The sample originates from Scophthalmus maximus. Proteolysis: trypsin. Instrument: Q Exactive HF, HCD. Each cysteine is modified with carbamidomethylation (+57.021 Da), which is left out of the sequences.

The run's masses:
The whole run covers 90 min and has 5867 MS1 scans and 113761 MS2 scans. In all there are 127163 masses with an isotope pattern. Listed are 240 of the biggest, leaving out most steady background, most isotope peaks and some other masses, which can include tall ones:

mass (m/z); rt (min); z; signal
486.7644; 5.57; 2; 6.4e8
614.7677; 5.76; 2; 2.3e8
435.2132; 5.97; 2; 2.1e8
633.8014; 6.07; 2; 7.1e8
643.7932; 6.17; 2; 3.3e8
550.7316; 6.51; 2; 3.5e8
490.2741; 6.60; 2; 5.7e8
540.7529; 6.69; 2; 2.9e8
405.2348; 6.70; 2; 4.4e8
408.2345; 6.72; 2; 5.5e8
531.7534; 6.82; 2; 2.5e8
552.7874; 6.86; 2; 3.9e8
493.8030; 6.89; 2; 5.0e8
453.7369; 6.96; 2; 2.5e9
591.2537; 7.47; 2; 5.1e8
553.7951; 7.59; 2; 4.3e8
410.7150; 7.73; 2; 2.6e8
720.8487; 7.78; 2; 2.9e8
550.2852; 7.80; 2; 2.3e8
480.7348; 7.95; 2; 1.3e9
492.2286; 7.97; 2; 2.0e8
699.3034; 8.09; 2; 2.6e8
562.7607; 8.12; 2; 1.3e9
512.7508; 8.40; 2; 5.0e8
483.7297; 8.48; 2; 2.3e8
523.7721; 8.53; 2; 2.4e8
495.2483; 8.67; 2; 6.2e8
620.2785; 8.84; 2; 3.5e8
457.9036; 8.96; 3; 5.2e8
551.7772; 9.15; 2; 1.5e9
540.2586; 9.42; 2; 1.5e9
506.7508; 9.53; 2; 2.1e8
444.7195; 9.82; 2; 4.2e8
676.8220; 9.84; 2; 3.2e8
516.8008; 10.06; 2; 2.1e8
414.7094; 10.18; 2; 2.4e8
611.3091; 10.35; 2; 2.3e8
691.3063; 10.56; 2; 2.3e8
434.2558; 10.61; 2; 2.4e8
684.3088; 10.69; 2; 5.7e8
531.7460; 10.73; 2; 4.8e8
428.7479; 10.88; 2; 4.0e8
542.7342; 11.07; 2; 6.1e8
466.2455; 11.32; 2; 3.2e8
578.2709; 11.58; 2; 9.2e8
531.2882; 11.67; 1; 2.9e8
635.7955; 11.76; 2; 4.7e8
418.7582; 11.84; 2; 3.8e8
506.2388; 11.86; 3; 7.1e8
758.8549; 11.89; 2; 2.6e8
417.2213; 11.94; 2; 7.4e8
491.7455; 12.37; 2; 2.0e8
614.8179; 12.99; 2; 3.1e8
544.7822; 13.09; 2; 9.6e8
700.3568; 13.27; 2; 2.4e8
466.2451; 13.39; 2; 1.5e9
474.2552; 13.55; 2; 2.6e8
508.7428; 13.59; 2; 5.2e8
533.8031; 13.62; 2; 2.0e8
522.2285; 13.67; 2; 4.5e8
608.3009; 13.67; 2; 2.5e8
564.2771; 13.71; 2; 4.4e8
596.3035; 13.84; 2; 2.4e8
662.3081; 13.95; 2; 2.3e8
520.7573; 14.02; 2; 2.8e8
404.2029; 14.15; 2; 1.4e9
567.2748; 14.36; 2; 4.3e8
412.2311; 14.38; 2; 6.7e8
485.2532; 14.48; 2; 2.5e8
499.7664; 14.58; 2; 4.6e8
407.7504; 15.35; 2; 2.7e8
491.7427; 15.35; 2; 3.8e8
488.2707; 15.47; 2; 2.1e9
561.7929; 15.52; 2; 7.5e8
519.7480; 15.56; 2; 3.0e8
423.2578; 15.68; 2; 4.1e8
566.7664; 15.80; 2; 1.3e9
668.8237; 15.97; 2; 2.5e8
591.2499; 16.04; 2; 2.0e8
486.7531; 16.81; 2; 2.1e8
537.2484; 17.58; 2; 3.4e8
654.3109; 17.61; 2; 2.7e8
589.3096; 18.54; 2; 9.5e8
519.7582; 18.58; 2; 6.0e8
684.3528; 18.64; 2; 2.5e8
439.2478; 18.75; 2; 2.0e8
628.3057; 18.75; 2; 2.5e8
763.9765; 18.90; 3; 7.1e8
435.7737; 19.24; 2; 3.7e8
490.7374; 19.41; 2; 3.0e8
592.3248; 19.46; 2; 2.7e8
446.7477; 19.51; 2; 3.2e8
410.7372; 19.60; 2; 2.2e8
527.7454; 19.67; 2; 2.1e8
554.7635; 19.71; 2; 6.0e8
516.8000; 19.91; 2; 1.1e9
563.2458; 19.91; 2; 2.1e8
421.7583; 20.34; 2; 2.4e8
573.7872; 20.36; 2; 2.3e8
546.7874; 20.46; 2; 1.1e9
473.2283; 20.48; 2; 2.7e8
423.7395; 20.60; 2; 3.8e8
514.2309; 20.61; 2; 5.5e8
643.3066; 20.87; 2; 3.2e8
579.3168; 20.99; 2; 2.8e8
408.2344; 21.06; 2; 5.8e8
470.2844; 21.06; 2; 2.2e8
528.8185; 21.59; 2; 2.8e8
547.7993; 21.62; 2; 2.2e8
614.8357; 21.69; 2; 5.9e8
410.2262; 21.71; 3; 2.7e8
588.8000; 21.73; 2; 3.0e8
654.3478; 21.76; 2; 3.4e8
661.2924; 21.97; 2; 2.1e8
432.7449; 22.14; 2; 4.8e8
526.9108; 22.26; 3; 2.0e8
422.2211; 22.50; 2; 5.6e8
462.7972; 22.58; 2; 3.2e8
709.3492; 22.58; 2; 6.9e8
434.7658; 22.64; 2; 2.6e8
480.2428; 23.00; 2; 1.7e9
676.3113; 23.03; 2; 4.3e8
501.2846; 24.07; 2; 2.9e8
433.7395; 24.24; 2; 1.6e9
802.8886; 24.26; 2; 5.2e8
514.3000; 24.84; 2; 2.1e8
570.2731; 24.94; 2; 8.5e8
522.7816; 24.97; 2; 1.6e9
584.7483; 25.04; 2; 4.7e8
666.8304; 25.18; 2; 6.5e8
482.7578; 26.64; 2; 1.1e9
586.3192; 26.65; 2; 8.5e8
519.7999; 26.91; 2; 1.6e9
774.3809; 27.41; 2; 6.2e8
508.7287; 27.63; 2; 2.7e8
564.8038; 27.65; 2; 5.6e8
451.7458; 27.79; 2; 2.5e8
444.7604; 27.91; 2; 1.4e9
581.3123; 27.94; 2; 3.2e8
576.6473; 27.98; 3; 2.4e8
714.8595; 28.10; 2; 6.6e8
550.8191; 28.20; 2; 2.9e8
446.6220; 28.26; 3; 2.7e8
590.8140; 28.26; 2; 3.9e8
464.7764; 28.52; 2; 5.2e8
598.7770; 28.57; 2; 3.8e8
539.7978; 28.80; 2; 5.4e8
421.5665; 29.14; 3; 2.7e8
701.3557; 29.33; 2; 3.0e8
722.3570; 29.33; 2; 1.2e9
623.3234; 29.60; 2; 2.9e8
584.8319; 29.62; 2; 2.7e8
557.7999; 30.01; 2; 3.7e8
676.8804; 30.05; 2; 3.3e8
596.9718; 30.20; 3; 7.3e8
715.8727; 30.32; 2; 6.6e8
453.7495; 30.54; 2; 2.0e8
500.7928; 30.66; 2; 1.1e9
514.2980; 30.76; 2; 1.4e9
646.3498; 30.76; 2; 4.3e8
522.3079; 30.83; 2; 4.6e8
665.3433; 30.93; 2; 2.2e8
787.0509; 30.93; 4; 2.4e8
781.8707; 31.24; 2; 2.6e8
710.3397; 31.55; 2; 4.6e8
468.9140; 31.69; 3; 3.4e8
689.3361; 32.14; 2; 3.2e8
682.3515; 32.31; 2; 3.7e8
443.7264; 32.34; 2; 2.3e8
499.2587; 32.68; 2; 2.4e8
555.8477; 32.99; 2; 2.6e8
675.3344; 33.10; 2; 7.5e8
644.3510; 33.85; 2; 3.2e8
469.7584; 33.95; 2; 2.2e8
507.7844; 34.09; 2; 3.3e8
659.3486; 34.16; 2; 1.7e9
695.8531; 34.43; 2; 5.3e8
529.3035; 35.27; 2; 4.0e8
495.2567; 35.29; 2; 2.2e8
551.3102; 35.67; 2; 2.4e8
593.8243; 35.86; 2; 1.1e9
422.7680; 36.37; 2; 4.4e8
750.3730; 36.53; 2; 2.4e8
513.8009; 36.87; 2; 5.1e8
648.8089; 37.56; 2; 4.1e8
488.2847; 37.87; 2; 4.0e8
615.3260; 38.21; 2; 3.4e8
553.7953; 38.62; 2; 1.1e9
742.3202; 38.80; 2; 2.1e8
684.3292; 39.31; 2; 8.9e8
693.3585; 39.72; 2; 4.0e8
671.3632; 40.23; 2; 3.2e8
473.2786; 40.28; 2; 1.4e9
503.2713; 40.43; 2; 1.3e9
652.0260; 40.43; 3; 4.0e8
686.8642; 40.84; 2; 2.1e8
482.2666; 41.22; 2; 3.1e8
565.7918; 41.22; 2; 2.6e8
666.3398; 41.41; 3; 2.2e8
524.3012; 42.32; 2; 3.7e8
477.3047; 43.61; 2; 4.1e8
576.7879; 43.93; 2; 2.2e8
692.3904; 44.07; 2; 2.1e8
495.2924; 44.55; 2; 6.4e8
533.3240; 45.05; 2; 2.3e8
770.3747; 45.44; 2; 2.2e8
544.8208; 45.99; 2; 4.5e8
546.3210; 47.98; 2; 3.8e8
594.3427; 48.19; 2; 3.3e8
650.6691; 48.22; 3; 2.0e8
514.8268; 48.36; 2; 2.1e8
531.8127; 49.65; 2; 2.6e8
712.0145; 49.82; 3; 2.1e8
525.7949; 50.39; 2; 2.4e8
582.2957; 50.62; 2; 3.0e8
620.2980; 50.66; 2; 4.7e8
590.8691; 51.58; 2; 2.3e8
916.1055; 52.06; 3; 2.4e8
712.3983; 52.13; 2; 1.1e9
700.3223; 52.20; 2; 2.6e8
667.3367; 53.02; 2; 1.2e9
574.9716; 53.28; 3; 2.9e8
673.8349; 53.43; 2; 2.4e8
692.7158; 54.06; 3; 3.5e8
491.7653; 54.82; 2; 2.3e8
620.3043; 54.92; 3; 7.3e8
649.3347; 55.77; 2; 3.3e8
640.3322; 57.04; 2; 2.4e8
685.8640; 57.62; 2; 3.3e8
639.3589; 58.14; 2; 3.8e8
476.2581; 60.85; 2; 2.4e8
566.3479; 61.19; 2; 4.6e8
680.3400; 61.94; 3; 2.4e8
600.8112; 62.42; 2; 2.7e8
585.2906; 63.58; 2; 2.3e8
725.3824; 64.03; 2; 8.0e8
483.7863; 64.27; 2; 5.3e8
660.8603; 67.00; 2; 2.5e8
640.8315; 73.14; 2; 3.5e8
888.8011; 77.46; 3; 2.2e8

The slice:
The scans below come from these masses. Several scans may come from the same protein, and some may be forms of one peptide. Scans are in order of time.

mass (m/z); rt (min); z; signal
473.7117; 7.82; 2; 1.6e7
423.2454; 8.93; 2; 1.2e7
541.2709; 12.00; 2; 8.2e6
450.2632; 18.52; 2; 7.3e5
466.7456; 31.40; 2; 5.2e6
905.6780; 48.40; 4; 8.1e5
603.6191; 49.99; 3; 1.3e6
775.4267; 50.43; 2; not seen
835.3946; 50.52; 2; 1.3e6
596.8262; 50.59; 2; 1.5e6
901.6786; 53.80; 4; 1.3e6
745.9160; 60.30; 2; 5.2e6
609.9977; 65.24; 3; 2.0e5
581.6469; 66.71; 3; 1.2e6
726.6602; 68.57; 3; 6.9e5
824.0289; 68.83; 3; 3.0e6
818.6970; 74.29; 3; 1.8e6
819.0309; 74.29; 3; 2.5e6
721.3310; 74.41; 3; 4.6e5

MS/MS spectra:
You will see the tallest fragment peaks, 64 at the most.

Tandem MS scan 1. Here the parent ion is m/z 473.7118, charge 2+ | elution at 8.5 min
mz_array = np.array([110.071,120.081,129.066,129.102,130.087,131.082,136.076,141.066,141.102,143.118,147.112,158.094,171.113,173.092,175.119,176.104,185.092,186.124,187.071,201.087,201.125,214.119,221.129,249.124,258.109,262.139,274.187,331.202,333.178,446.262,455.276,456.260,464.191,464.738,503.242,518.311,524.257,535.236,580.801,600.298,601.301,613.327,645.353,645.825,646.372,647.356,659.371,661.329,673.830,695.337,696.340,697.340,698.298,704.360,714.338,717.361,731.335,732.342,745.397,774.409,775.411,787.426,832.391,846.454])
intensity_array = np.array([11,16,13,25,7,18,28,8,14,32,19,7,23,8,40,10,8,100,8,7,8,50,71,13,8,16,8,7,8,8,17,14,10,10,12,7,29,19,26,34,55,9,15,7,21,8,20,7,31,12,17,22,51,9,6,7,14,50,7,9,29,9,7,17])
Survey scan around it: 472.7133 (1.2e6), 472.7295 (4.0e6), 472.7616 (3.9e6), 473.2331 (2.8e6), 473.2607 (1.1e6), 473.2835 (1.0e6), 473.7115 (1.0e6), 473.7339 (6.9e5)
Assignments: -
Peptide matches: unassigned

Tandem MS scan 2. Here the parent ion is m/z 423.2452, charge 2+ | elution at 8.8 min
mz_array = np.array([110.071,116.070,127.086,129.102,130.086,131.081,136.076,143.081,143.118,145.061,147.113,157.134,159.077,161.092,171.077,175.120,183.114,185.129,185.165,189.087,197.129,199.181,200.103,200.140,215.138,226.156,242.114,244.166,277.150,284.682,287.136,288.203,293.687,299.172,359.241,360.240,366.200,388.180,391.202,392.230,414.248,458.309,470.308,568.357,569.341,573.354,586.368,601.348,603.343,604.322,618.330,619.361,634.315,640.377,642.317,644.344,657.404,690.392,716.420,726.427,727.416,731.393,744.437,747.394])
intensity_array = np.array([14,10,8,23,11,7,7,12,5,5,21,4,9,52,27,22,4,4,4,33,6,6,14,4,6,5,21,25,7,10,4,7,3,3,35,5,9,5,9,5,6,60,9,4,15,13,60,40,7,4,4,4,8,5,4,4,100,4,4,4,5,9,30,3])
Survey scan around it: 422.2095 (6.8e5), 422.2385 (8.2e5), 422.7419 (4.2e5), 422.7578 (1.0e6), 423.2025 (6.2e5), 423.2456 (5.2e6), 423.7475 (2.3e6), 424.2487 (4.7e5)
Assignments: 131.081 is internal-SA-CO, 157.134 is internal-AL-CO, 159.077 is internal-SA, 161.092 is a2, 171.077 is b2-H2O, 175.120 is y1, 185.129 is internal-AL, 189.087 is b2, 200.103 is internal-AQ, 242.114 is b3-H2O, 287.136 is internal-SAQ, 288.203 is y2, 293.687 is y5^2+, 299.172 is internal-AQV, 359.241 is y3, 388.180 is b4, 458.309 is y4, 569.341 is y5-NH3, 586.368 is y5, 640.377 is y6-NH3, 657.404 is y6, 726.427 is y7-H2O, 727.416 is y7-NH3, 744.437 is y7
Peptide matches:
1. TSAQVALR [0.99]

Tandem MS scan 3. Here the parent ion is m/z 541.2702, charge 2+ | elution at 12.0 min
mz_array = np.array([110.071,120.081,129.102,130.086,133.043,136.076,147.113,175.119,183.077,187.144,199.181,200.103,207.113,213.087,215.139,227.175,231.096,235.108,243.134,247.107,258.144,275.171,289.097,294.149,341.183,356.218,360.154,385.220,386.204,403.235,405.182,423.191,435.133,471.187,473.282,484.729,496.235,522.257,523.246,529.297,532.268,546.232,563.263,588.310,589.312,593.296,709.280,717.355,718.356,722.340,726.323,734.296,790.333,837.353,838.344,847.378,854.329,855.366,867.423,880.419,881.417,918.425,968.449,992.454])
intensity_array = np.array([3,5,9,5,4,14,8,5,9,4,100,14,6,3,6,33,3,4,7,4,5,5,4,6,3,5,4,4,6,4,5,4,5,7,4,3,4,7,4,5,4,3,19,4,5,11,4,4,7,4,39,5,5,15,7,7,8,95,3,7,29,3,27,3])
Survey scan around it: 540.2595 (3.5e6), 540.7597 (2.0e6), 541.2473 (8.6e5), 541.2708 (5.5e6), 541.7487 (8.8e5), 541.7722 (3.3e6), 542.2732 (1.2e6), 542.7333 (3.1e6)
Assignments: 129.102 is y1-H2O, 130.086 is y1-NH3, 133.043 is imm C(cam), 136.076 is imm Y, 147.113 is y1, 199.181 is a2, 215.139 is internal-LE-CO, 227.175 is b2, 243.134 is internal-LE, 258.144 is y2-NH3, 275.171 is y2, 289.097 is internal-CQ, 356.218 is b3, 385.220 is y3-H2O, 386.204 is y3-NH3, 484.729 is y7^2+, 532.268 is p-H2O^2+, 546.232 is y4-NH3, 563.263 is y4, 726.323 is y5, 837.353 is y6-H2O, 838.344 is y6-NH3, 855.366 is y6, 968.449 is y7
Peptide matches:
1. LLEYCQQK [0.99]
Further peaks fit a co-eluting peptide: AQYEDIANR (2+), giving 175.119 is y1, 200.103 is b2, 473.282 is y4, 588.310 is y5, 717.355 is y6, 880.419 is y7

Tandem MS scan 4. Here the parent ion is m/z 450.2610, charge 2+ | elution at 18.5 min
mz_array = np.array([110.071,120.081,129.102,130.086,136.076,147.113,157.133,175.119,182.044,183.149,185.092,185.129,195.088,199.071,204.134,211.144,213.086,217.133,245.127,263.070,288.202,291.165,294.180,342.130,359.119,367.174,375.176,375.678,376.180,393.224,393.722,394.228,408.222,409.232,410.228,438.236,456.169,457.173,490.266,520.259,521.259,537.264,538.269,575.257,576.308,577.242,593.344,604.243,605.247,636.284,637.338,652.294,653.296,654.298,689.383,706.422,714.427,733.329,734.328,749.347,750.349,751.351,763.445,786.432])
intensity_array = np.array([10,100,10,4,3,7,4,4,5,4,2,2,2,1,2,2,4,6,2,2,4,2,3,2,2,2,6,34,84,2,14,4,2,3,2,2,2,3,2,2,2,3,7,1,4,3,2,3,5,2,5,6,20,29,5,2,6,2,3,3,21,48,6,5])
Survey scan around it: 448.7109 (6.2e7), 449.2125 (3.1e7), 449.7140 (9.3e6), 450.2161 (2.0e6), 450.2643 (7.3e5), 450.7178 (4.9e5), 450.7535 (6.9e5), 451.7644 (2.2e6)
Assignments: 129.102 is y1-H2O, 130.086 is y1-NH3, 147.113 is y1, 183.149 is a2, 211.144 is b2, 393.722 is y7^2+, 689.383 is y6, 786.432 is y7
Peptide matches:
1. IPIDVNTK [0.80]
2. other [0.20]

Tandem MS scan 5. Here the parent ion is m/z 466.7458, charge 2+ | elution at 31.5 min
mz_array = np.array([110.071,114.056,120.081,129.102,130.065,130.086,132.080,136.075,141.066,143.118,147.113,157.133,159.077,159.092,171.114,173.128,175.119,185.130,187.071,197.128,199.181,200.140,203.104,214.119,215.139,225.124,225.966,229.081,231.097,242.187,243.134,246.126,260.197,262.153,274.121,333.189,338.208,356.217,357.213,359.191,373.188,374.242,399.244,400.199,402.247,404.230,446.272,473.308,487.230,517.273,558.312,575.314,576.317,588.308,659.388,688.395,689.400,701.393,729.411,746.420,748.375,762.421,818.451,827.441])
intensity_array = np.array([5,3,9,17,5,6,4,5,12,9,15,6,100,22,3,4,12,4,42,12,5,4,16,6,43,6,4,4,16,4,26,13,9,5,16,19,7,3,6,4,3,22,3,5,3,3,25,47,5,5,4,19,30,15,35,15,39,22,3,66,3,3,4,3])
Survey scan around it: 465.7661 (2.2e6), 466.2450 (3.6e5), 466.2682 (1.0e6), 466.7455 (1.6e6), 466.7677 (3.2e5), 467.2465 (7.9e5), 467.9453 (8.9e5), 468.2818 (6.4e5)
Assignments: 129.102 is y1-H2O, 130.086 is y1-NH3, 147.113 is y1, 159.077 is a2, 159.092 is imm W, 187.071 is b2, 214.119 is internal-VN, 242.187 is y2-H2O, 246.126 is internal-SW-CO, 260.197 is y2, 274.121 is internal-SW, 357.213 is y3-NH3, 373.188 is internal-SWV, 374.242 is y3, 400.199 is internal-WVN, 473.308 is y4, 487.230 is internal-SWVN, 659.388 is y5, 746.420 is y6
Peptide matches:
1. DASWVNLK [0.95]

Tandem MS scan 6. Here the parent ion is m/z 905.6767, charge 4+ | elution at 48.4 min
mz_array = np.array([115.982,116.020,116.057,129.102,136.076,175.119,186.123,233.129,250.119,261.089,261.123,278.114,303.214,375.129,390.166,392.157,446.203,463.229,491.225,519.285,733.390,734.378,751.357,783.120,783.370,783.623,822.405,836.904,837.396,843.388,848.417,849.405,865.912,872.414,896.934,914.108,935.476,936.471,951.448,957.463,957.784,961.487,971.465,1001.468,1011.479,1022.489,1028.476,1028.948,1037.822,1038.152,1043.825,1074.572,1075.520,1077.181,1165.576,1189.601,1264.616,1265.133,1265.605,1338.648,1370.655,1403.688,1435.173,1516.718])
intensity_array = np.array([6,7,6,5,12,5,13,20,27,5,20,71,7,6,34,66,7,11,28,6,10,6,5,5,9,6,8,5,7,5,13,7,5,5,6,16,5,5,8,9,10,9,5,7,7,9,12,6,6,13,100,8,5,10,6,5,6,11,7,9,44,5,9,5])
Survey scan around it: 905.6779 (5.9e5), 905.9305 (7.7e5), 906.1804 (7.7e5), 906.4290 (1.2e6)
Assignments: 129.102 is y1-H2O, 136.076 is imm Y, 233.129 is internal-PY-CO, 250.119 is a2, 261.089 is b2-NH3, 261.123 is internal-PY, 278.114 is b2, 303.214 is y2, 375.129 is b3-NH3, 390.166 is internal-PYE, 392.157 is b3, 463.229 is a4, 491.225 is b4, 519.285 is y4, 733.390 is y6, 751.357 is y13-NH3^2+, 836.904 is y15^2+, 848.417 is y7, 914.108 is y25^3+, 961.487 is y8, 1011.479 is y27^3+, 1043.825 is y28^3+, 1074.572 is y9, 1189.601 is y10, 1264.616 is y23^2+, 1370.655 is y25^2+, 1435.173 is y26^2+, 1516.718 is y27^2+
Peptide matches:
1. NYNVPYEPDAM[Oxidation]VRPEVGPGEEADLIDVDTDRK [0.99]

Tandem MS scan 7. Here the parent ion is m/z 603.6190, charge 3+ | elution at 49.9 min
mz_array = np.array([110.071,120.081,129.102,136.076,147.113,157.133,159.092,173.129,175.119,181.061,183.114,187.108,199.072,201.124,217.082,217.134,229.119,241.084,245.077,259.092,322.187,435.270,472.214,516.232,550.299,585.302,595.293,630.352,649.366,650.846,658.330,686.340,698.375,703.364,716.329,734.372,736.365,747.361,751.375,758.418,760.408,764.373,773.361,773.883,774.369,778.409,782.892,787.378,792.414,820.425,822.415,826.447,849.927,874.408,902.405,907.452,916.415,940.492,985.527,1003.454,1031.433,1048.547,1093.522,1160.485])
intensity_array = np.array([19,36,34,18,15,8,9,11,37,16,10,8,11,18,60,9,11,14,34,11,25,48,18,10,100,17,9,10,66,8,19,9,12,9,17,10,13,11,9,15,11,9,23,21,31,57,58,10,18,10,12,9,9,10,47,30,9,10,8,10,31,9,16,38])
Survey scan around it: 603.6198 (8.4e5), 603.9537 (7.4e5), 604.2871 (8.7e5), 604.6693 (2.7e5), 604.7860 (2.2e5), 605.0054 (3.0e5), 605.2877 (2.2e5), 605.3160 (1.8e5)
Assignments: 120.081 is imm F, 175.119 is y1, 201.124 is internal-EV-CO, 217.082 is a2, 229.119 is internal-EV, 241.084 is internal-EE-H2O, 245.077 is b2, 259.092 is internal-EE, 322.187 is y2, 435.270 is y3, 472.214 is b4, 550.299 is y4, 649.366 is y5, 716.329 is b6, 773.361 is b7, 773.883 is y13-H2O^2+, 774.369 is y13-NH3^2+, 778.409 is y6, 782.892 is y13^2+, 874.408 is a8, 902.405 is b8, 907.452 is y7, 1003.454 is a9, 1031.433 is b9, 1093.522 is y9, 1160.485 is b10
Peptide matches:
1. DEARPFGEEEVDLFR [0.99]
Further peaks fit a co-eluting peptide: RVEEALQNLQNDLLR (3+), giving 585.302 is b5, 630.352 is y5, 758.418 is y6, 826.447 is b7

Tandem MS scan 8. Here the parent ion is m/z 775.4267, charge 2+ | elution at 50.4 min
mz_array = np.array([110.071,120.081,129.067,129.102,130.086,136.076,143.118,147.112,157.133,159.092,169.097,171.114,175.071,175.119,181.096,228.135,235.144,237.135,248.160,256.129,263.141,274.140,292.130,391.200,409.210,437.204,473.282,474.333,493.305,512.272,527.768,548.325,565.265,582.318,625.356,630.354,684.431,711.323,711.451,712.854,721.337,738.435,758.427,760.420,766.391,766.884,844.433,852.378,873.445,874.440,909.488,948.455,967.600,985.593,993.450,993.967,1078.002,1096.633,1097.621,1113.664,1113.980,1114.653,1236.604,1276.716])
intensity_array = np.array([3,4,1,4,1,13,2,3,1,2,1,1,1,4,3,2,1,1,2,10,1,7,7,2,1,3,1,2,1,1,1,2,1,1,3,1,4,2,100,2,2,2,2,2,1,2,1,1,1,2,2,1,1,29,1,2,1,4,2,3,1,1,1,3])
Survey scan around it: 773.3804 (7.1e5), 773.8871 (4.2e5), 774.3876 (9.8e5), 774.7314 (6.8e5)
Assignments: 129.102 is y1-H2O, 130.086 is y1-NH3, 136.076 is imm Y, 147.112 is y1, 175.071 is b2, 248.160 is y2, 256.129 is b3-H2O, 274.140 is b3, 391.200 is internal-VYQ, 409.210 is a4, 437.204 is b4, 474.333 is y4, 493.305 is y9^2+, 512.272 is internal-PTELA, 548.325 is y10-H2O^2+, 565.265 is b5, 625.356 is internal-PTELAL, 630.354 is y11-NH3^2+, 967.600 is y9-H2O, 985.593 is y9, 1096.633 is y10-NH3, 1113.664 is y10, 1276.716 is y11
Peptide matches:
1. SSVYQPTELALITK [0.99]

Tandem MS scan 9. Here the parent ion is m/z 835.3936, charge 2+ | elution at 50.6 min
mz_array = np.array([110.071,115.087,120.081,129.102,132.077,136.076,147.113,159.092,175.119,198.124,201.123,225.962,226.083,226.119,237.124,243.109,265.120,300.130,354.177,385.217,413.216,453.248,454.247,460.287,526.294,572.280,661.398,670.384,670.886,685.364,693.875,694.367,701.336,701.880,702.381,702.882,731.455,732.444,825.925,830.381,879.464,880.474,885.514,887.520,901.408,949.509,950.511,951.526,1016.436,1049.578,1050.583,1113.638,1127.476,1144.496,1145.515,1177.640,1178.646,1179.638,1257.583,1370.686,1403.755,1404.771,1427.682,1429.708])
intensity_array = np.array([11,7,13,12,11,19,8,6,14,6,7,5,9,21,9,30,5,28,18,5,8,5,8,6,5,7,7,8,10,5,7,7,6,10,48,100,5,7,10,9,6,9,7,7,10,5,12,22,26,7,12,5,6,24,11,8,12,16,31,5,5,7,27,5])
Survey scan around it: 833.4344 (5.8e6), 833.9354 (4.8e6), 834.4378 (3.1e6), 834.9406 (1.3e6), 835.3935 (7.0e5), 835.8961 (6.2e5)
Assignments: 120.081 is imm F, 136.076 is imm Y, 175.119 is y1, 226.083 is b2-NH3, 243.109 is b2, 300.130 is b3, 413.216 is b4, 526.294 is b5, 572.280 is y4, 701.336 is y5, 830.381 is y6, 901.408 is y7, 1016.436 is y8, 1127.476 is y9-NH3, 1144.496 is y9, 1257.583 is y10, 1370.686 is y11, 1427.682 is y12
Peptide matches:
1. NQGLLQDAEESFYR [0.99]

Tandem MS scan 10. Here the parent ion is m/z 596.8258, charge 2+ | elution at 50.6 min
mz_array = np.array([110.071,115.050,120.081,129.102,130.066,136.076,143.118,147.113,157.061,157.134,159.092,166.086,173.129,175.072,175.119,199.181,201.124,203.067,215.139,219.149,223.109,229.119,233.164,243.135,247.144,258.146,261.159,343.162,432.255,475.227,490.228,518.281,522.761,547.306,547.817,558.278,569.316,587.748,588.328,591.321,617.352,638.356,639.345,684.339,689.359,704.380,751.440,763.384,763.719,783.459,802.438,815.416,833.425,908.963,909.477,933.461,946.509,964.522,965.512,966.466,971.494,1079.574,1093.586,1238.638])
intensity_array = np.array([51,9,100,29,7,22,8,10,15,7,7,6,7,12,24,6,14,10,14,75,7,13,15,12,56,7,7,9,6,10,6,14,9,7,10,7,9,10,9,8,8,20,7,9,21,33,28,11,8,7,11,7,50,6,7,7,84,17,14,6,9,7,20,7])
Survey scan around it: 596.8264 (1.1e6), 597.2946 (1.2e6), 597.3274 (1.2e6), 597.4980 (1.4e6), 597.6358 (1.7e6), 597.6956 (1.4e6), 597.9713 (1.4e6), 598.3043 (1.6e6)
Assignments: 120.081 is imm F, 129.102 is y1-H2O, 147.113 is y1, 215.139 is internal-LE-CO, 219.149 is a2, 233.164 is internal-FL-CO, 243.135 is internal-LE, 247.144 is b2, 258.146 is y2-H2O, 261.159 is internal-FL, 518.281 is y4, 617.352 is y5, 704.380 is y6, 815.416 is y7-H2O, 833.425 is y7, 946.509 is y8, 1093.586 is y9
Peptide matches:
1. VFLESVLEEK [0.99]

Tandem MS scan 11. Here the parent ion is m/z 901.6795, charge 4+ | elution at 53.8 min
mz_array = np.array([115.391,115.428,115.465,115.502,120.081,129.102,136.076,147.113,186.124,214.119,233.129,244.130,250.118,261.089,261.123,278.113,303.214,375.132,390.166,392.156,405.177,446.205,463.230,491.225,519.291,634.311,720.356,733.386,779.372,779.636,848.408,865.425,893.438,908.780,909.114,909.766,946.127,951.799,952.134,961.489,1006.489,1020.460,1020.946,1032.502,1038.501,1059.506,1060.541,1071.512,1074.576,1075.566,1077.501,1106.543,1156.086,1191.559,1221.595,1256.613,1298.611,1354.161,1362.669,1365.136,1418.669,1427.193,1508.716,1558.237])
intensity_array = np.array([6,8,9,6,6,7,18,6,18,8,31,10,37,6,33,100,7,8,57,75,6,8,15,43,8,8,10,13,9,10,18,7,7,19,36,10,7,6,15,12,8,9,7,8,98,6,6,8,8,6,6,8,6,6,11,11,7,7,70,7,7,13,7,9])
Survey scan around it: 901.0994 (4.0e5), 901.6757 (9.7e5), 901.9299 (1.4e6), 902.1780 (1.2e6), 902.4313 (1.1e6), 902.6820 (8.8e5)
Relative to scan 6, the neutral mass is about 15.99 Da lighter. Shared peaks include scan 6's b3, b4, y2, y4, y6, y7, y8 and y9. Moved by the same mass, divided by the ion's charge: scan 6's y23^2+ to 1256.613, y25^2+ to 1362.669, y25^3+ to 908.780, y26^2+ to 1427.193, y27^2+ to 1508.716.
Assignments: 129.102 is y1-H2O, 136.076 is imm Y, 147.113 is y1, 186.124 is internal-NV-CO, 214.119 is internal-NV, 233.129 is internal-PY-CO, 250.118 is a2, 261.089 is b2-NH3, 261.123 is internal-PY, 278.113 is b2, 303.214 is y2, 375.132 is b3-NH3, 390.166 is internal-PYE, 392.156 is b3, 463.230 is a4, 491.225 is b4, 519.291 is y4, 634.311 is y5, 733.386 is y6, 779.372 is y14-H2O^2+, 848.408 is y7, 865.425 is y16^2+, 908.780 is y25^3+, 909.114 is y25^3+ 13C, 951.799 is y26^3+, 952.134 is y26^3+ 13C, 961.489 is y8, 1038.501 is y28^3+, 1071.512 is y29^3+, 1074.576 is y9, 1256.613 is y23^2+, 1354.161 is y25-NH3^2+, 1362.669 is y25^2+, 1418.669 is y26-NH3^2+, 1427.193 is y26^2+, 1508.716 is y27^2+
Peptide matches:
1. NYNVPYEPDAMVRPEVGPGEEADLIDVDTDRK [0.99]

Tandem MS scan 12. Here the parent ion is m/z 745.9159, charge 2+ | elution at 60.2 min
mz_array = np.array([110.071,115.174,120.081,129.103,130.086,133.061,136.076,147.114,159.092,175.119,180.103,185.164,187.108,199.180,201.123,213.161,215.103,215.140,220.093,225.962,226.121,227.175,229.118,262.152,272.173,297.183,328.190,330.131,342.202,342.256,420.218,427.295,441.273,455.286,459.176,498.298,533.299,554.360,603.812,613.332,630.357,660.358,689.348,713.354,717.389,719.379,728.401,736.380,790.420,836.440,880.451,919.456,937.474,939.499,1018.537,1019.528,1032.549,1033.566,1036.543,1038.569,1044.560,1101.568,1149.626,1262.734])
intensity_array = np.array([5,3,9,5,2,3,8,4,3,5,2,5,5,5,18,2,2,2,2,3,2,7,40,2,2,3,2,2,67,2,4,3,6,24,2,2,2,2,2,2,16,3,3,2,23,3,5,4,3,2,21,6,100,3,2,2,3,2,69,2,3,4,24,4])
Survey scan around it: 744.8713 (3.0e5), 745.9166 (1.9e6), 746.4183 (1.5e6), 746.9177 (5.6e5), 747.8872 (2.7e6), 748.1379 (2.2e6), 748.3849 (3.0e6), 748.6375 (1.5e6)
Assignments: 136.076 is imm Y, 175.119 is y1, 185.164 is internal-IV-CO, 199.180 is internal-II-CO, 201.123 is a2, 213.161 is internal-IV, 227.175 is internal-II, 229.118 is b2, 262.152 is y2, 342.202 is b3, 420.218 is y4, 427.295 is a4, 455.286 is b4, 533.299 is y5, 554.360 is b5, 613.332 is y6-NH3, 630.357 is y6, 717.389 is y7, 880.451 is y8, 919.456 is y9-H2O, 937.474 is y9, 1018.537 is y10-H2O, 1036.543 is y10, 1149.626 is y11
Peptide matches:
1. DIIIVGYSPLGTSR [0.99]

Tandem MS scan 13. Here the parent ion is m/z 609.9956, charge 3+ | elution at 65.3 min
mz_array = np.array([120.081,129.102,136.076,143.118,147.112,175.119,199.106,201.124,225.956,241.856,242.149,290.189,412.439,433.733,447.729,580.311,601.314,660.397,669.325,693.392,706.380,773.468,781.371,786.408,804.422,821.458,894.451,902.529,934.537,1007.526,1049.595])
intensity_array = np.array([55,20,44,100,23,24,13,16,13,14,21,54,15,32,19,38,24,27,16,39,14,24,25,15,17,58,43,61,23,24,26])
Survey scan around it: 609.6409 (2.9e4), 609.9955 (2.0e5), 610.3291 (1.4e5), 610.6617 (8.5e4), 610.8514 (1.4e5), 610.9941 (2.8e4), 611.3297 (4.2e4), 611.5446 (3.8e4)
Assignments: 120.081 is imm F, 136.076 is imm Y, 175.119 is y1, 242.149 is internal-IQ, 447.729 is b8^2+, 580.311 is y4, 693.392 is y5, 706.380 is b12^2+, 781.371 is b7, 804.422 is y6-NH3, 821.458 is y6, 894.451 is b8, 934.537 is y7, 1007.526 is b9
Peptide matches:
1. GPEFHNVLIQLYLER [0.99]

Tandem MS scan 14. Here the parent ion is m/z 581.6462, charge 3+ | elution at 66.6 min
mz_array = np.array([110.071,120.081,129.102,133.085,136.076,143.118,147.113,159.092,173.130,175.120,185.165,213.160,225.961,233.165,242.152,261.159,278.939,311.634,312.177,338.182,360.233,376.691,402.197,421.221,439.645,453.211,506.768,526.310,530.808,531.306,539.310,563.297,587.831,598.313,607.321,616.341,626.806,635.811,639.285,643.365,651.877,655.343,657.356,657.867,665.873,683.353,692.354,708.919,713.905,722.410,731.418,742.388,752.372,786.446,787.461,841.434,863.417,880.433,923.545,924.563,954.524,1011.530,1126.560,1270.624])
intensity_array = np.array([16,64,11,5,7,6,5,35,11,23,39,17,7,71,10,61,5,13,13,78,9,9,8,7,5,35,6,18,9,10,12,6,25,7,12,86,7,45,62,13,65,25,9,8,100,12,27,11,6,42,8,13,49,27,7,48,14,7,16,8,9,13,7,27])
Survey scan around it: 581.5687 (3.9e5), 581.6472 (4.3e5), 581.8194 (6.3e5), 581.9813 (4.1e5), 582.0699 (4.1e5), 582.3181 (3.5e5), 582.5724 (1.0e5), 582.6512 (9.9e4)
Assignments: 110.071 is imm H, 120.081 is imm F, 159.092 is imm W, 175.120 is y1, 233.165 is a2, 261.159 is b2, 312.177 is y2, 360.233 is b3, 421.221 is y6^2+, 526.310 is y4, 626.806 is y11-H2O^2+, 635.811 is y11^2+, 655.343 is y5, 683.353 is y12-H2O^2+, 692.354 is y12^2+, 841.434 is y6, 954.524 is y7, 1011.530 is y8, 1126.560 is y9, 1270.624 is y11
Peptide matches:
1. FLVIGSDGLWETLHR [0.99]

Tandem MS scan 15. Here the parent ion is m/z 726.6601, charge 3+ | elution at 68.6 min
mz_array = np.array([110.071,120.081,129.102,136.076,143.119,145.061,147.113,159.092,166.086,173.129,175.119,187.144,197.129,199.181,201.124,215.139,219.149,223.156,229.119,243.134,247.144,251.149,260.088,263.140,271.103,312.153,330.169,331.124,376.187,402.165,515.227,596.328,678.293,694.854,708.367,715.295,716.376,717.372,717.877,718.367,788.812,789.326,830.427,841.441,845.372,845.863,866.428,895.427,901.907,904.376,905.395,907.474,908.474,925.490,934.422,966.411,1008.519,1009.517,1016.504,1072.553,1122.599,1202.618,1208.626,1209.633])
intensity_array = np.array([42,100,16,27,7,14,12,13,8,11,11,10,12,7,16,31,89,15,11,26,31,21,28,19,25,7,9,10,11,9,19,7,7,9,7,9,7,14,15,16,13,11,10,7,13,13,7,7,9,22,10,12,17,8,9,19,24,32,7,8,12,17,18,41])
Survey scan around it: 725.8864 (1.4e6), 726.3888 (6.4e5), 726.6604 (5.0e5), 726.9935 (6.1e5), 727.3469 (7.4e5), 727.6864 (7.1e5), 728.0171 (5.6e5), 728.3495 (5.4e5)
Assignments: 110.071 is imm H, 120.081 is imm F, 136.076 is imm Y, 159.092 is imm W, 201.124 is internal-VE-CO, 215.139 is internal-EL-CO, 219.149 is a2, 229.119 is internal-VE, 243.134 is internal-EL, 247.144 is b2, 271.103 is y2, 376.187 is b3, 515.227 is y4, 678.293 is y5, 715.295 is y11^2+, 788.812 is y12^2+, 789.326 is y6-H2O, 901.907 is y14^2+, 904.376 is y7, 934.422 is y15-CH4SO^2+, 966.411 is y15^2+
Peptide matches:
1. FVELLM[Oxidation]WSDHPEYPFHD [0.99]

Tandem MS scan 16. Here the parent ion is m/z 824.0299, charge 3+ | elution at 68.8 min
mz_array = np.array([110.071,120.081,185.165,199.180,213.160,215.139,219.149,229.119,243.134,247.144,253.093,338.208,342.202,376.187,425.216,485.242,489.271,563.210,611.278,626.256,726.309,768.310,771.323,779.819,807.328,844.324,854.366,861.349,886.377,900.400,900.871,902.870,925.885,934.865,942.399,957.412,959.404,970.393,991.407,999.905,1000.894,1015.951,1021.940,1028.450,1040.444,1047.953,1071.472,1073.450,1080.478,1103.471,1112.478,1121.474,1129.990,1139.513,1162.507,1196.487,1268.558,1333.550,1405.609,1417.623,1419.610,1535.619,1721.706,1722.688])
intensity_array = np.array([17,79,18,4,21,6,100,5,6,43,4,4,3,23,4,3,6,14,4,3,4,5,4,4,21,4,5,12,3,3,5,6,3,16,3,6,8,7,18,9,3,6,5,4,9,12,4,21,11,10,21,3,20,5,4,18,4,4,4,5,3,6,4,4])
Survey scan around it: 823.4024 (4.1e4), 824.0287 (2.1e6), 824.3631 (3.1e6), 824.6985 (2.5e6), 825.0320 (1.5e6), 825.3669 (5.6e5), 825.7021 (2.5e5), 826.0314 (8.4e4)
Against scan 15, this peptide measures about 292.11 Da heavier. Recurring here: that scan's b2 and b3. Moved by the same mass, divided by the ion's charge: scan 15's y2 to 563.210 (y4 here), y4 to 807.328 (y6 here), y5 to 970.393 (y7 here), y7 to 1196.487 (y9 here), y11^2+ to 861.349 (y13^2+ here).
Assignments: 110.071 is imm H, 120.081 is imm F, 215.139 is internal-EL-CO, 219.149 is a2, 229.119 is internal-VE, 243.134 is internal-EL, 247.144 is b2, 253.093 is internal-DH, 342.202 is internal-VEL, 376.187 is b3, 489.271 is b4, 563.210 is y4, 626.256 is internal-PFHDE, 768.310 is y12^2+, 807.328 is y6, 861.349 is y13^2+, 902.870 is y14-CH4SO^2+, 934.865 is y14^2+, 959.404 is y15-CH4SO^2+, 970.393 is y7, 991.407 is y15^2+, 1015.951 is y16-CH4SO^2+, 1047.953 is y16^2+, 1071.472 is b17-H2O^2+, 1080.478 is b17^2+, 1103.471 is y17-H2O^2+, 1112.478 is y17^2+, 1196.487 is y9, 1333.550 is y10, 1535.619 is y12
Peptide matches:
1. FVELLM[Oxidation]WSDHPEYPFHDEY [0.99]
Further peaks fit a co-eluting peptide: VLIFDDSFEHEVWQDADSYR (3+), giving 213.160 is b2, 425.216 is y3, 611.278 is y5, 726.309 is y6, 854.366 is y7, 1040.444 is y8, 1139.513 is y9, 1268.558 is y10, 1405.609 is y11

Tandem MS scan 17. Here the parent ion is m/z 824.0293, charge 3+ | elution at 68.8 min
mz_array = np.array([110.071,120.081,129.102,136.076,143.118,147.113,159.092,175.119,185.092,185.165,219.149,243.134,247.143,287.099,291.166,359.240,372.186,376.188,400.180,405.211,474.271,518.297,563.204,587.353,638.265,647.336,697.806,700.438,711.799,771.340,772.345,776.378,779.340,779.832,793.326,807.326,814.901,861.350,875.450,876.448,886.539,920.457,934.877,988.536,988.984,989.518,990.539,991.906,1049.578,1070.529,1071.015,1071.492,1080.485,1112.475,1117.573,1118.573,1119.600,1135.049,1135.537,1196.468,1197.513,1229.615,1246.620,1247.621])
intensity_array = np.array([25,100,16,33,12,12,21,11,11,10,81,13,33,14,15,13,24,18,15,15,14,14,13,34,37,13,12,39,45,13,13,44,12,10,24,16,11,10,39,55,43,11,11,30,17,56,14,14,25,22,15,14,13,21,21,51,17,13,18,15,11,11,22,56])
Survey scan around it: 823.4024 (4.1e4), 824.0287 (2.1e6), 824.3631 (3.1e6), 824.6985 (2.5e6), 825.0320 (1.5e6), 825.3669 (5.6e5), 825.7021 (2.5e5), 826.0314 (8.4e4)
The same precursor as scan 16 and at about the same time. The peaks in common include scan 16's b3, b17^2+, y4, y6, y9, y13^2+, y14^2+ and y17^2+.
Assignments: 110.071 is imm H, 120.081 is imm F, 136.076 is imm Y, 159.092 is imm W, 219.149 is a2, 247.143 is b2, 376.188 is b3, 563.204 is y4, 807.326 is y6, 861.350 is y13^2+, 934.877 is y14^2+, 1071.492 is b17-H2O^2+, 1080.485 is b17^2+, 1112.475 is y17^2+, 1196.468 is y9
Peptide matches:
1. FVELLM[Oxidation]WSDHPEYPFHDEY [0.90]
Further peaks fit a co-eluting peptide: GDGGLEELVEELNSGK (2+), giving 147.113 is y1, 287.099 is b4, 291.166 is y3, 405.211 is y4, 518.297 is y5, 647.336 is y6, 776.378 is y7, 875.450 is y8, 988.536 is y9, 1117.573 is y10, 1246.620 is y11

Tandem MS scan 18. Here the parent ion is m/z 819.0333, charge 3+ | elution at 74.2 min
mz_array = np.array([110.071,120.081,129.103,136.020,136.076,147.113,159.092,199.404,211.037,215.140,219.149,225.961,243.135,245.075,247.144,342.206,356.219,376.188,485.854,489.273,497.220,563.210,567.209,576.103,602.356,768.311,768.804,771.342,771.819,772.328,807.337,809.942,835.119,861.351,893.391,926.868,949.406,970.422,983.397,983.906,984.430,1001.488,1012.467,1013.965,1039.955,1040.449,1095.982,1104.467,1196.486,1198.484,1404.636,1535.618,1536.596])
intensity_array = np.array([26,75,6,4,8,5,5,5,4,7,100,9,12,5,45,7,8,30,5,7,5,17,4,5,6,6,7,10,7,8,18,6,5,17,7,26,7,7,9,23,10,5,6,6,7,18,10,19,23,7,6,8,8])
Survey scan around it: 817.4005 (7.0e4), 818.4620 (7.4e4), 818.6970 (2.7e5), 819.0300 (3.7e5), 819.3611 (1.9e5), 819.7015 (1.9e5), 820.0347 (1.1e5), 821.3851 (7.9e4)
Assignments: 110.071 is imm H, 120.081 is imm F, 136.076 is imm Y, 159.092 is imm W, 215.140 is internal-EL-CO, 219.149 is a2, 243.135 is internal-EL, 245.075 is internal-DE, 247.144 is b2, 342.206 is internal-VEL, 356.219 is internal-ELL, 376.188 is b3, 489.273 is b4, 563.210 is y4, 602.356 is b5, 768.311 is y12^2+, 807.337 is y6, 861.351 is y13^2+, 926.868 is y14^2+, 983.397 is y15^2+, 983.906 is y15^2+ 13C, 1039.955 is y16^2+, 1040.449 is y16^2+ 13C, 1104.467 is y17^2+, 1196.486 is y9, 1535.618 is y12
Peptide matches:
1. FVELLMWSDHPEYPFHDEY selected as M+1 [0.99]

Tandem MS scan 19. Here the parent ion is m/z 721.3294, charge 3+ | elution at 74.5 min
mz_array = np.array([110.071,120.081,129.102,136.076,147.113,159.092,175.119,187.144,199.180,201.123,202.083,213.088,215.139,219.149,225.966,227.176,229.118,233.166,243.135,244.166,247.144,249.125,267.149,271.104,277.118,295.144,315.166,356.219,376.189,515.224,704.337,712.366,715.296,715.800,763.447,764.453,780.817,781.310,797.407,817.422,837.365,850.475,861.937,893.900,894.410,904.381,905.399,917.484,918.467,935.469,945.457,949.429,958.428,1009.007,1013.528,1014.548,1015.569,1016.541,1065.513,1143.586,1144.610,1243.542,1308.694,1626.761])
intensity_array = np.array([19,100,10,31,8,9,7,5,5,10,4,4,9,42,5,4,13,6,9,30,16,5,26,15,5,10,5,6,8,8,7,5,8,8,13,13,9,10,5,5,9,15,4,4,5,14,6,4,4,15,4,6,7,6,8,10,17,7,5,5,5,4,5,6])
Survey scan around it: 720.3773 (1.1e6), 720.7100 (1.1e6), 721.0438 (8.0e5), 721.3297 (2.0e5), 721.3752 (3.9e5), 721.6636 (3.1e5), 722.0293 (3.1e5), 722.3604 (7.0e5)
Relative to scan 15, the neutral mass is about 15.99 Da lighter. Shared peaks include that scan's b2, b3, y2, y4, y7 and y11^2+. Shifted by that mass, divided by the ion's charge: scan 15's y12^2+ to 780.817, y14^2+ to 893.900, y15^2+ to 958.428.
Assignments: 110.071 is imm H, 120.081 is imm F, 136.076 is imm Y, 159.092 is imm W, 199.180 is internal-LL-CO, 201.123 is internal-VE-CO, 215.139 is internal-EL-CO, 219.149 is a2, 227.176 is internal-LL, 229.118 is internal-VE, 243.135 is internal-EL, 247.144 is b2, 271.104 is y2, 356.219 is internal-ELL, 376.189 is b3, 515.224 is y4, 715.296 is y11^2+, 715.800 is y11^2+ 13C, 780.817 is y12^2+, 837.365 is y13^2+, 893.900 is y14^2+, 904.381 is y7, 949.429 is y15-H2O^2+, 958.428 is y15^2+
Peptide matches:
1. FVELLMWSDHPEYPFHD [0.99]

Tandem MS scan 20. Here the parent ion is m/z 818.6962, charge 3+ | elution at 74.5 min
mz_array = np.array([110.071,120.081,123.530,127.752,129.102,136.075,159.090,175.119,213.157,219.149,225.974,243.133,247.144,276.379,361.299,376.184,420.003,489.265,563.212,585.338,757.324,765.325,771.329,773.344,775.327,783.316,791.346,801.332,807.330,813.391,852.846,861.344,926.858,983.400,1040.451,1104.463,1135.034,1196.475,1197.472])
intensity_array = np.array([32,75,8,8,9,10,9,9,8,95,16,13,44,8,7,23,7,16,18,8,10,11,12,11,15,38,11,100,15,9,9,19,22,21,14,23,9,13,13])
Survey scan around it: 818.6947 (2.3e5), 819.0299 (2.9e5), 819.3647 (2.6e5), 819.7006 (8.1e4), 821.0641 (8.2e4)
Relative to scan 17, this peptide measures about 16.00 Da lighter. Shared peaks include scan 17's b2, b3, y4, y6, y9 and y13^2+. Shifted by that mass, divided by the ion's charge: scan 17's y14^2+ to 926.858, y17^2+ to 1104.463.
Assignments: 110.071 is imm H, 120.081 is imm F, 136.075 is imm Y, 159.090 is imm W, 219.149 is a2, 243.133 is internal-EL, 247.144 is b2, 376.184 is b3, 489.265 is b4, 563.212 is y4, 807.330 is y6, 861.344 is y13^2+, 926.858 is y14^2+, 983.400 is y15^2+, 1104.463 is y17^2+, 1196.475 is y9, 1197.472 is y9 13C
Peptide matches:
1. FVELLMWSDHPEYPFHDEY [0.90]

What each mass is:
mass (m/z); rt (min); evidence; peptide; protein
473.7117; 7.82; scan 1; unlabelled; -
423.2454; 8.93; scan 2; TSAQVALR; Aldo-keto reductase family 1 member D1 (Delta 4-3-ketosteroid-5-beta-reductase) isoform 2 (A0A2U9B1W2)
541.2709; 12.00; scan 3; LLEYCQQK; Aldo-keto reductase family 1 member D1 (Delta 4-3-ketosteroid-5-beta-reductase) isoform 2 (A0A2U9B1W2)
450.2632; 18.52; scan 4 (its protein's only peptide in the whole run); IPIDVNTK (uncertain); Peptidase M60 domain-containing protein (A0A8D2ZDM6), if the peptide is right (rests on one peptide)
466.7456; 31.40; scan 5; DASWVNLK; Aldo-keto reductase family 1 member D1 (Delta 4-3-ketosteroid-5-beta-reductase) isoform 2 (A0A2U9B1W2)
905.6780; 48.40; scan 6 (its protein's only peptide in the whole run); NYNVPYEPDAM[Oxidation]VRPEVGPGEEADLIDVDTDRK; ist1 (rests on one peptide)
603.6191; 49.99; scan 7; DEARPFGEEEVDLFR; Putative tetratricopeptide repeat protein 39A-like (A0A2U9CPD0)
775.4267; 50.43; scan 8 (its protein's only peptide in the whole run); SSVYQPTELALITK; GPRC5C (rests on one peptide)
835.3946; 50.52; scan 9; NQGLLQDAEESFYR; Putative tetratricopeptide repeat protein 39A-like (A0A2U9CPD0)
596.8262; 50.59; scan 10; VFLESVLEEK; Putative vam6/Vps39-like protein (A0A2U9CHJ4)
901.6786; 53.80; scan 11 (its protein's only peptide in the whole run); NYNVPYEPDAMVRPEVGPGEEADLIDVDTDRK; ist1 (rests on one peptide)
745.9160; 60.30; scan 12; DIIIVGYSPLGTSR; Aldo-keto reductase family 1 member D1 (Delta 4-3-ketosteroid-5-beta-reductase) isoform 2 (A0A2U9B1W2)
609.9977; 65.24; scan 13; GPEFHNVLIQLYLER; Putative vam6/Vps39-like protein (A0A2U9CHJ4)
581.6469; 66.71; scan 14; FLVIGSDGLWETLHR; PPM-type phosphatase domain-containing protein (A0A6A4TKM9)
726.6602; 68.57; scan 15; FVELLM[Oxidation]WSDHPEYPFHD; Aldo-keto reductase family 1 member D1 (Delta 4-3-ketosteroid-5-beta-reductase) isoform 2 (A0A2U9B1W2)
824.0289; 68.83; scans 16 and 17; FVELLM[Oxidation]WSDHPEYPFHDEY; Aldo-keto reductase family 1 member D1 (Delta 4-3-ketosteroid-5-beta-reductase) isoform 2 (A0A2U9B1W2)
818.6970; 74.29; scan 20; FVELLMWSDHPEYPFHDEY; Aldo-keto reductase family 1 member D1 (Delta 4-3-ketosteroid-5-beta-reductase) isoform 2 (A0A2U9B1W2)
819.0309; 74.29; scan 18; FVELLMWSDHPEYPFHDEY selected as M+1; Aldo-keto reductase family 1 member D1 (Delta 4-3-ketosteroid-5-beta-reductase) isoform 2 (A0A2U9B1W2)
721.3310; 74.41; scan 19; FVELLMWSDHPEYPFHD; Aldo-keto reductase family 1 member D1 (Delta 4-3-ketosteroid-5-beta-reductase) isoform 2 (A0A2U9B1W2)

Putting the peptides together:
- Scans 2, 3, 5, 12, 15, 16, 17, 18, 19 and 20: 6 peptides of Aldo-keto reductase family 1 member D1 (Delta 4-3-ketosteroid-5-beta-reductase) isoform 2 (F2P81_018685, A0A2U9B1W2). These scans cover residues 224-253, 273-280 and 327-345 of its 345 residues.
- Scans 7 and 9: 2 peptides of Putative tetratricopeptide repeat protein 39A-like (SMAX5B_006305, A0A2U9CPD0). These scans cover residues 679-693 and 792-805 of its 883 residues.
- Scans 10 and 13: 2 peptides of Putative vam6/Vps39-like protein (SMAX5B_009099, A0A2U9CHJ4). These scans cover residues 602-616 and 789-798 of its 875 residues.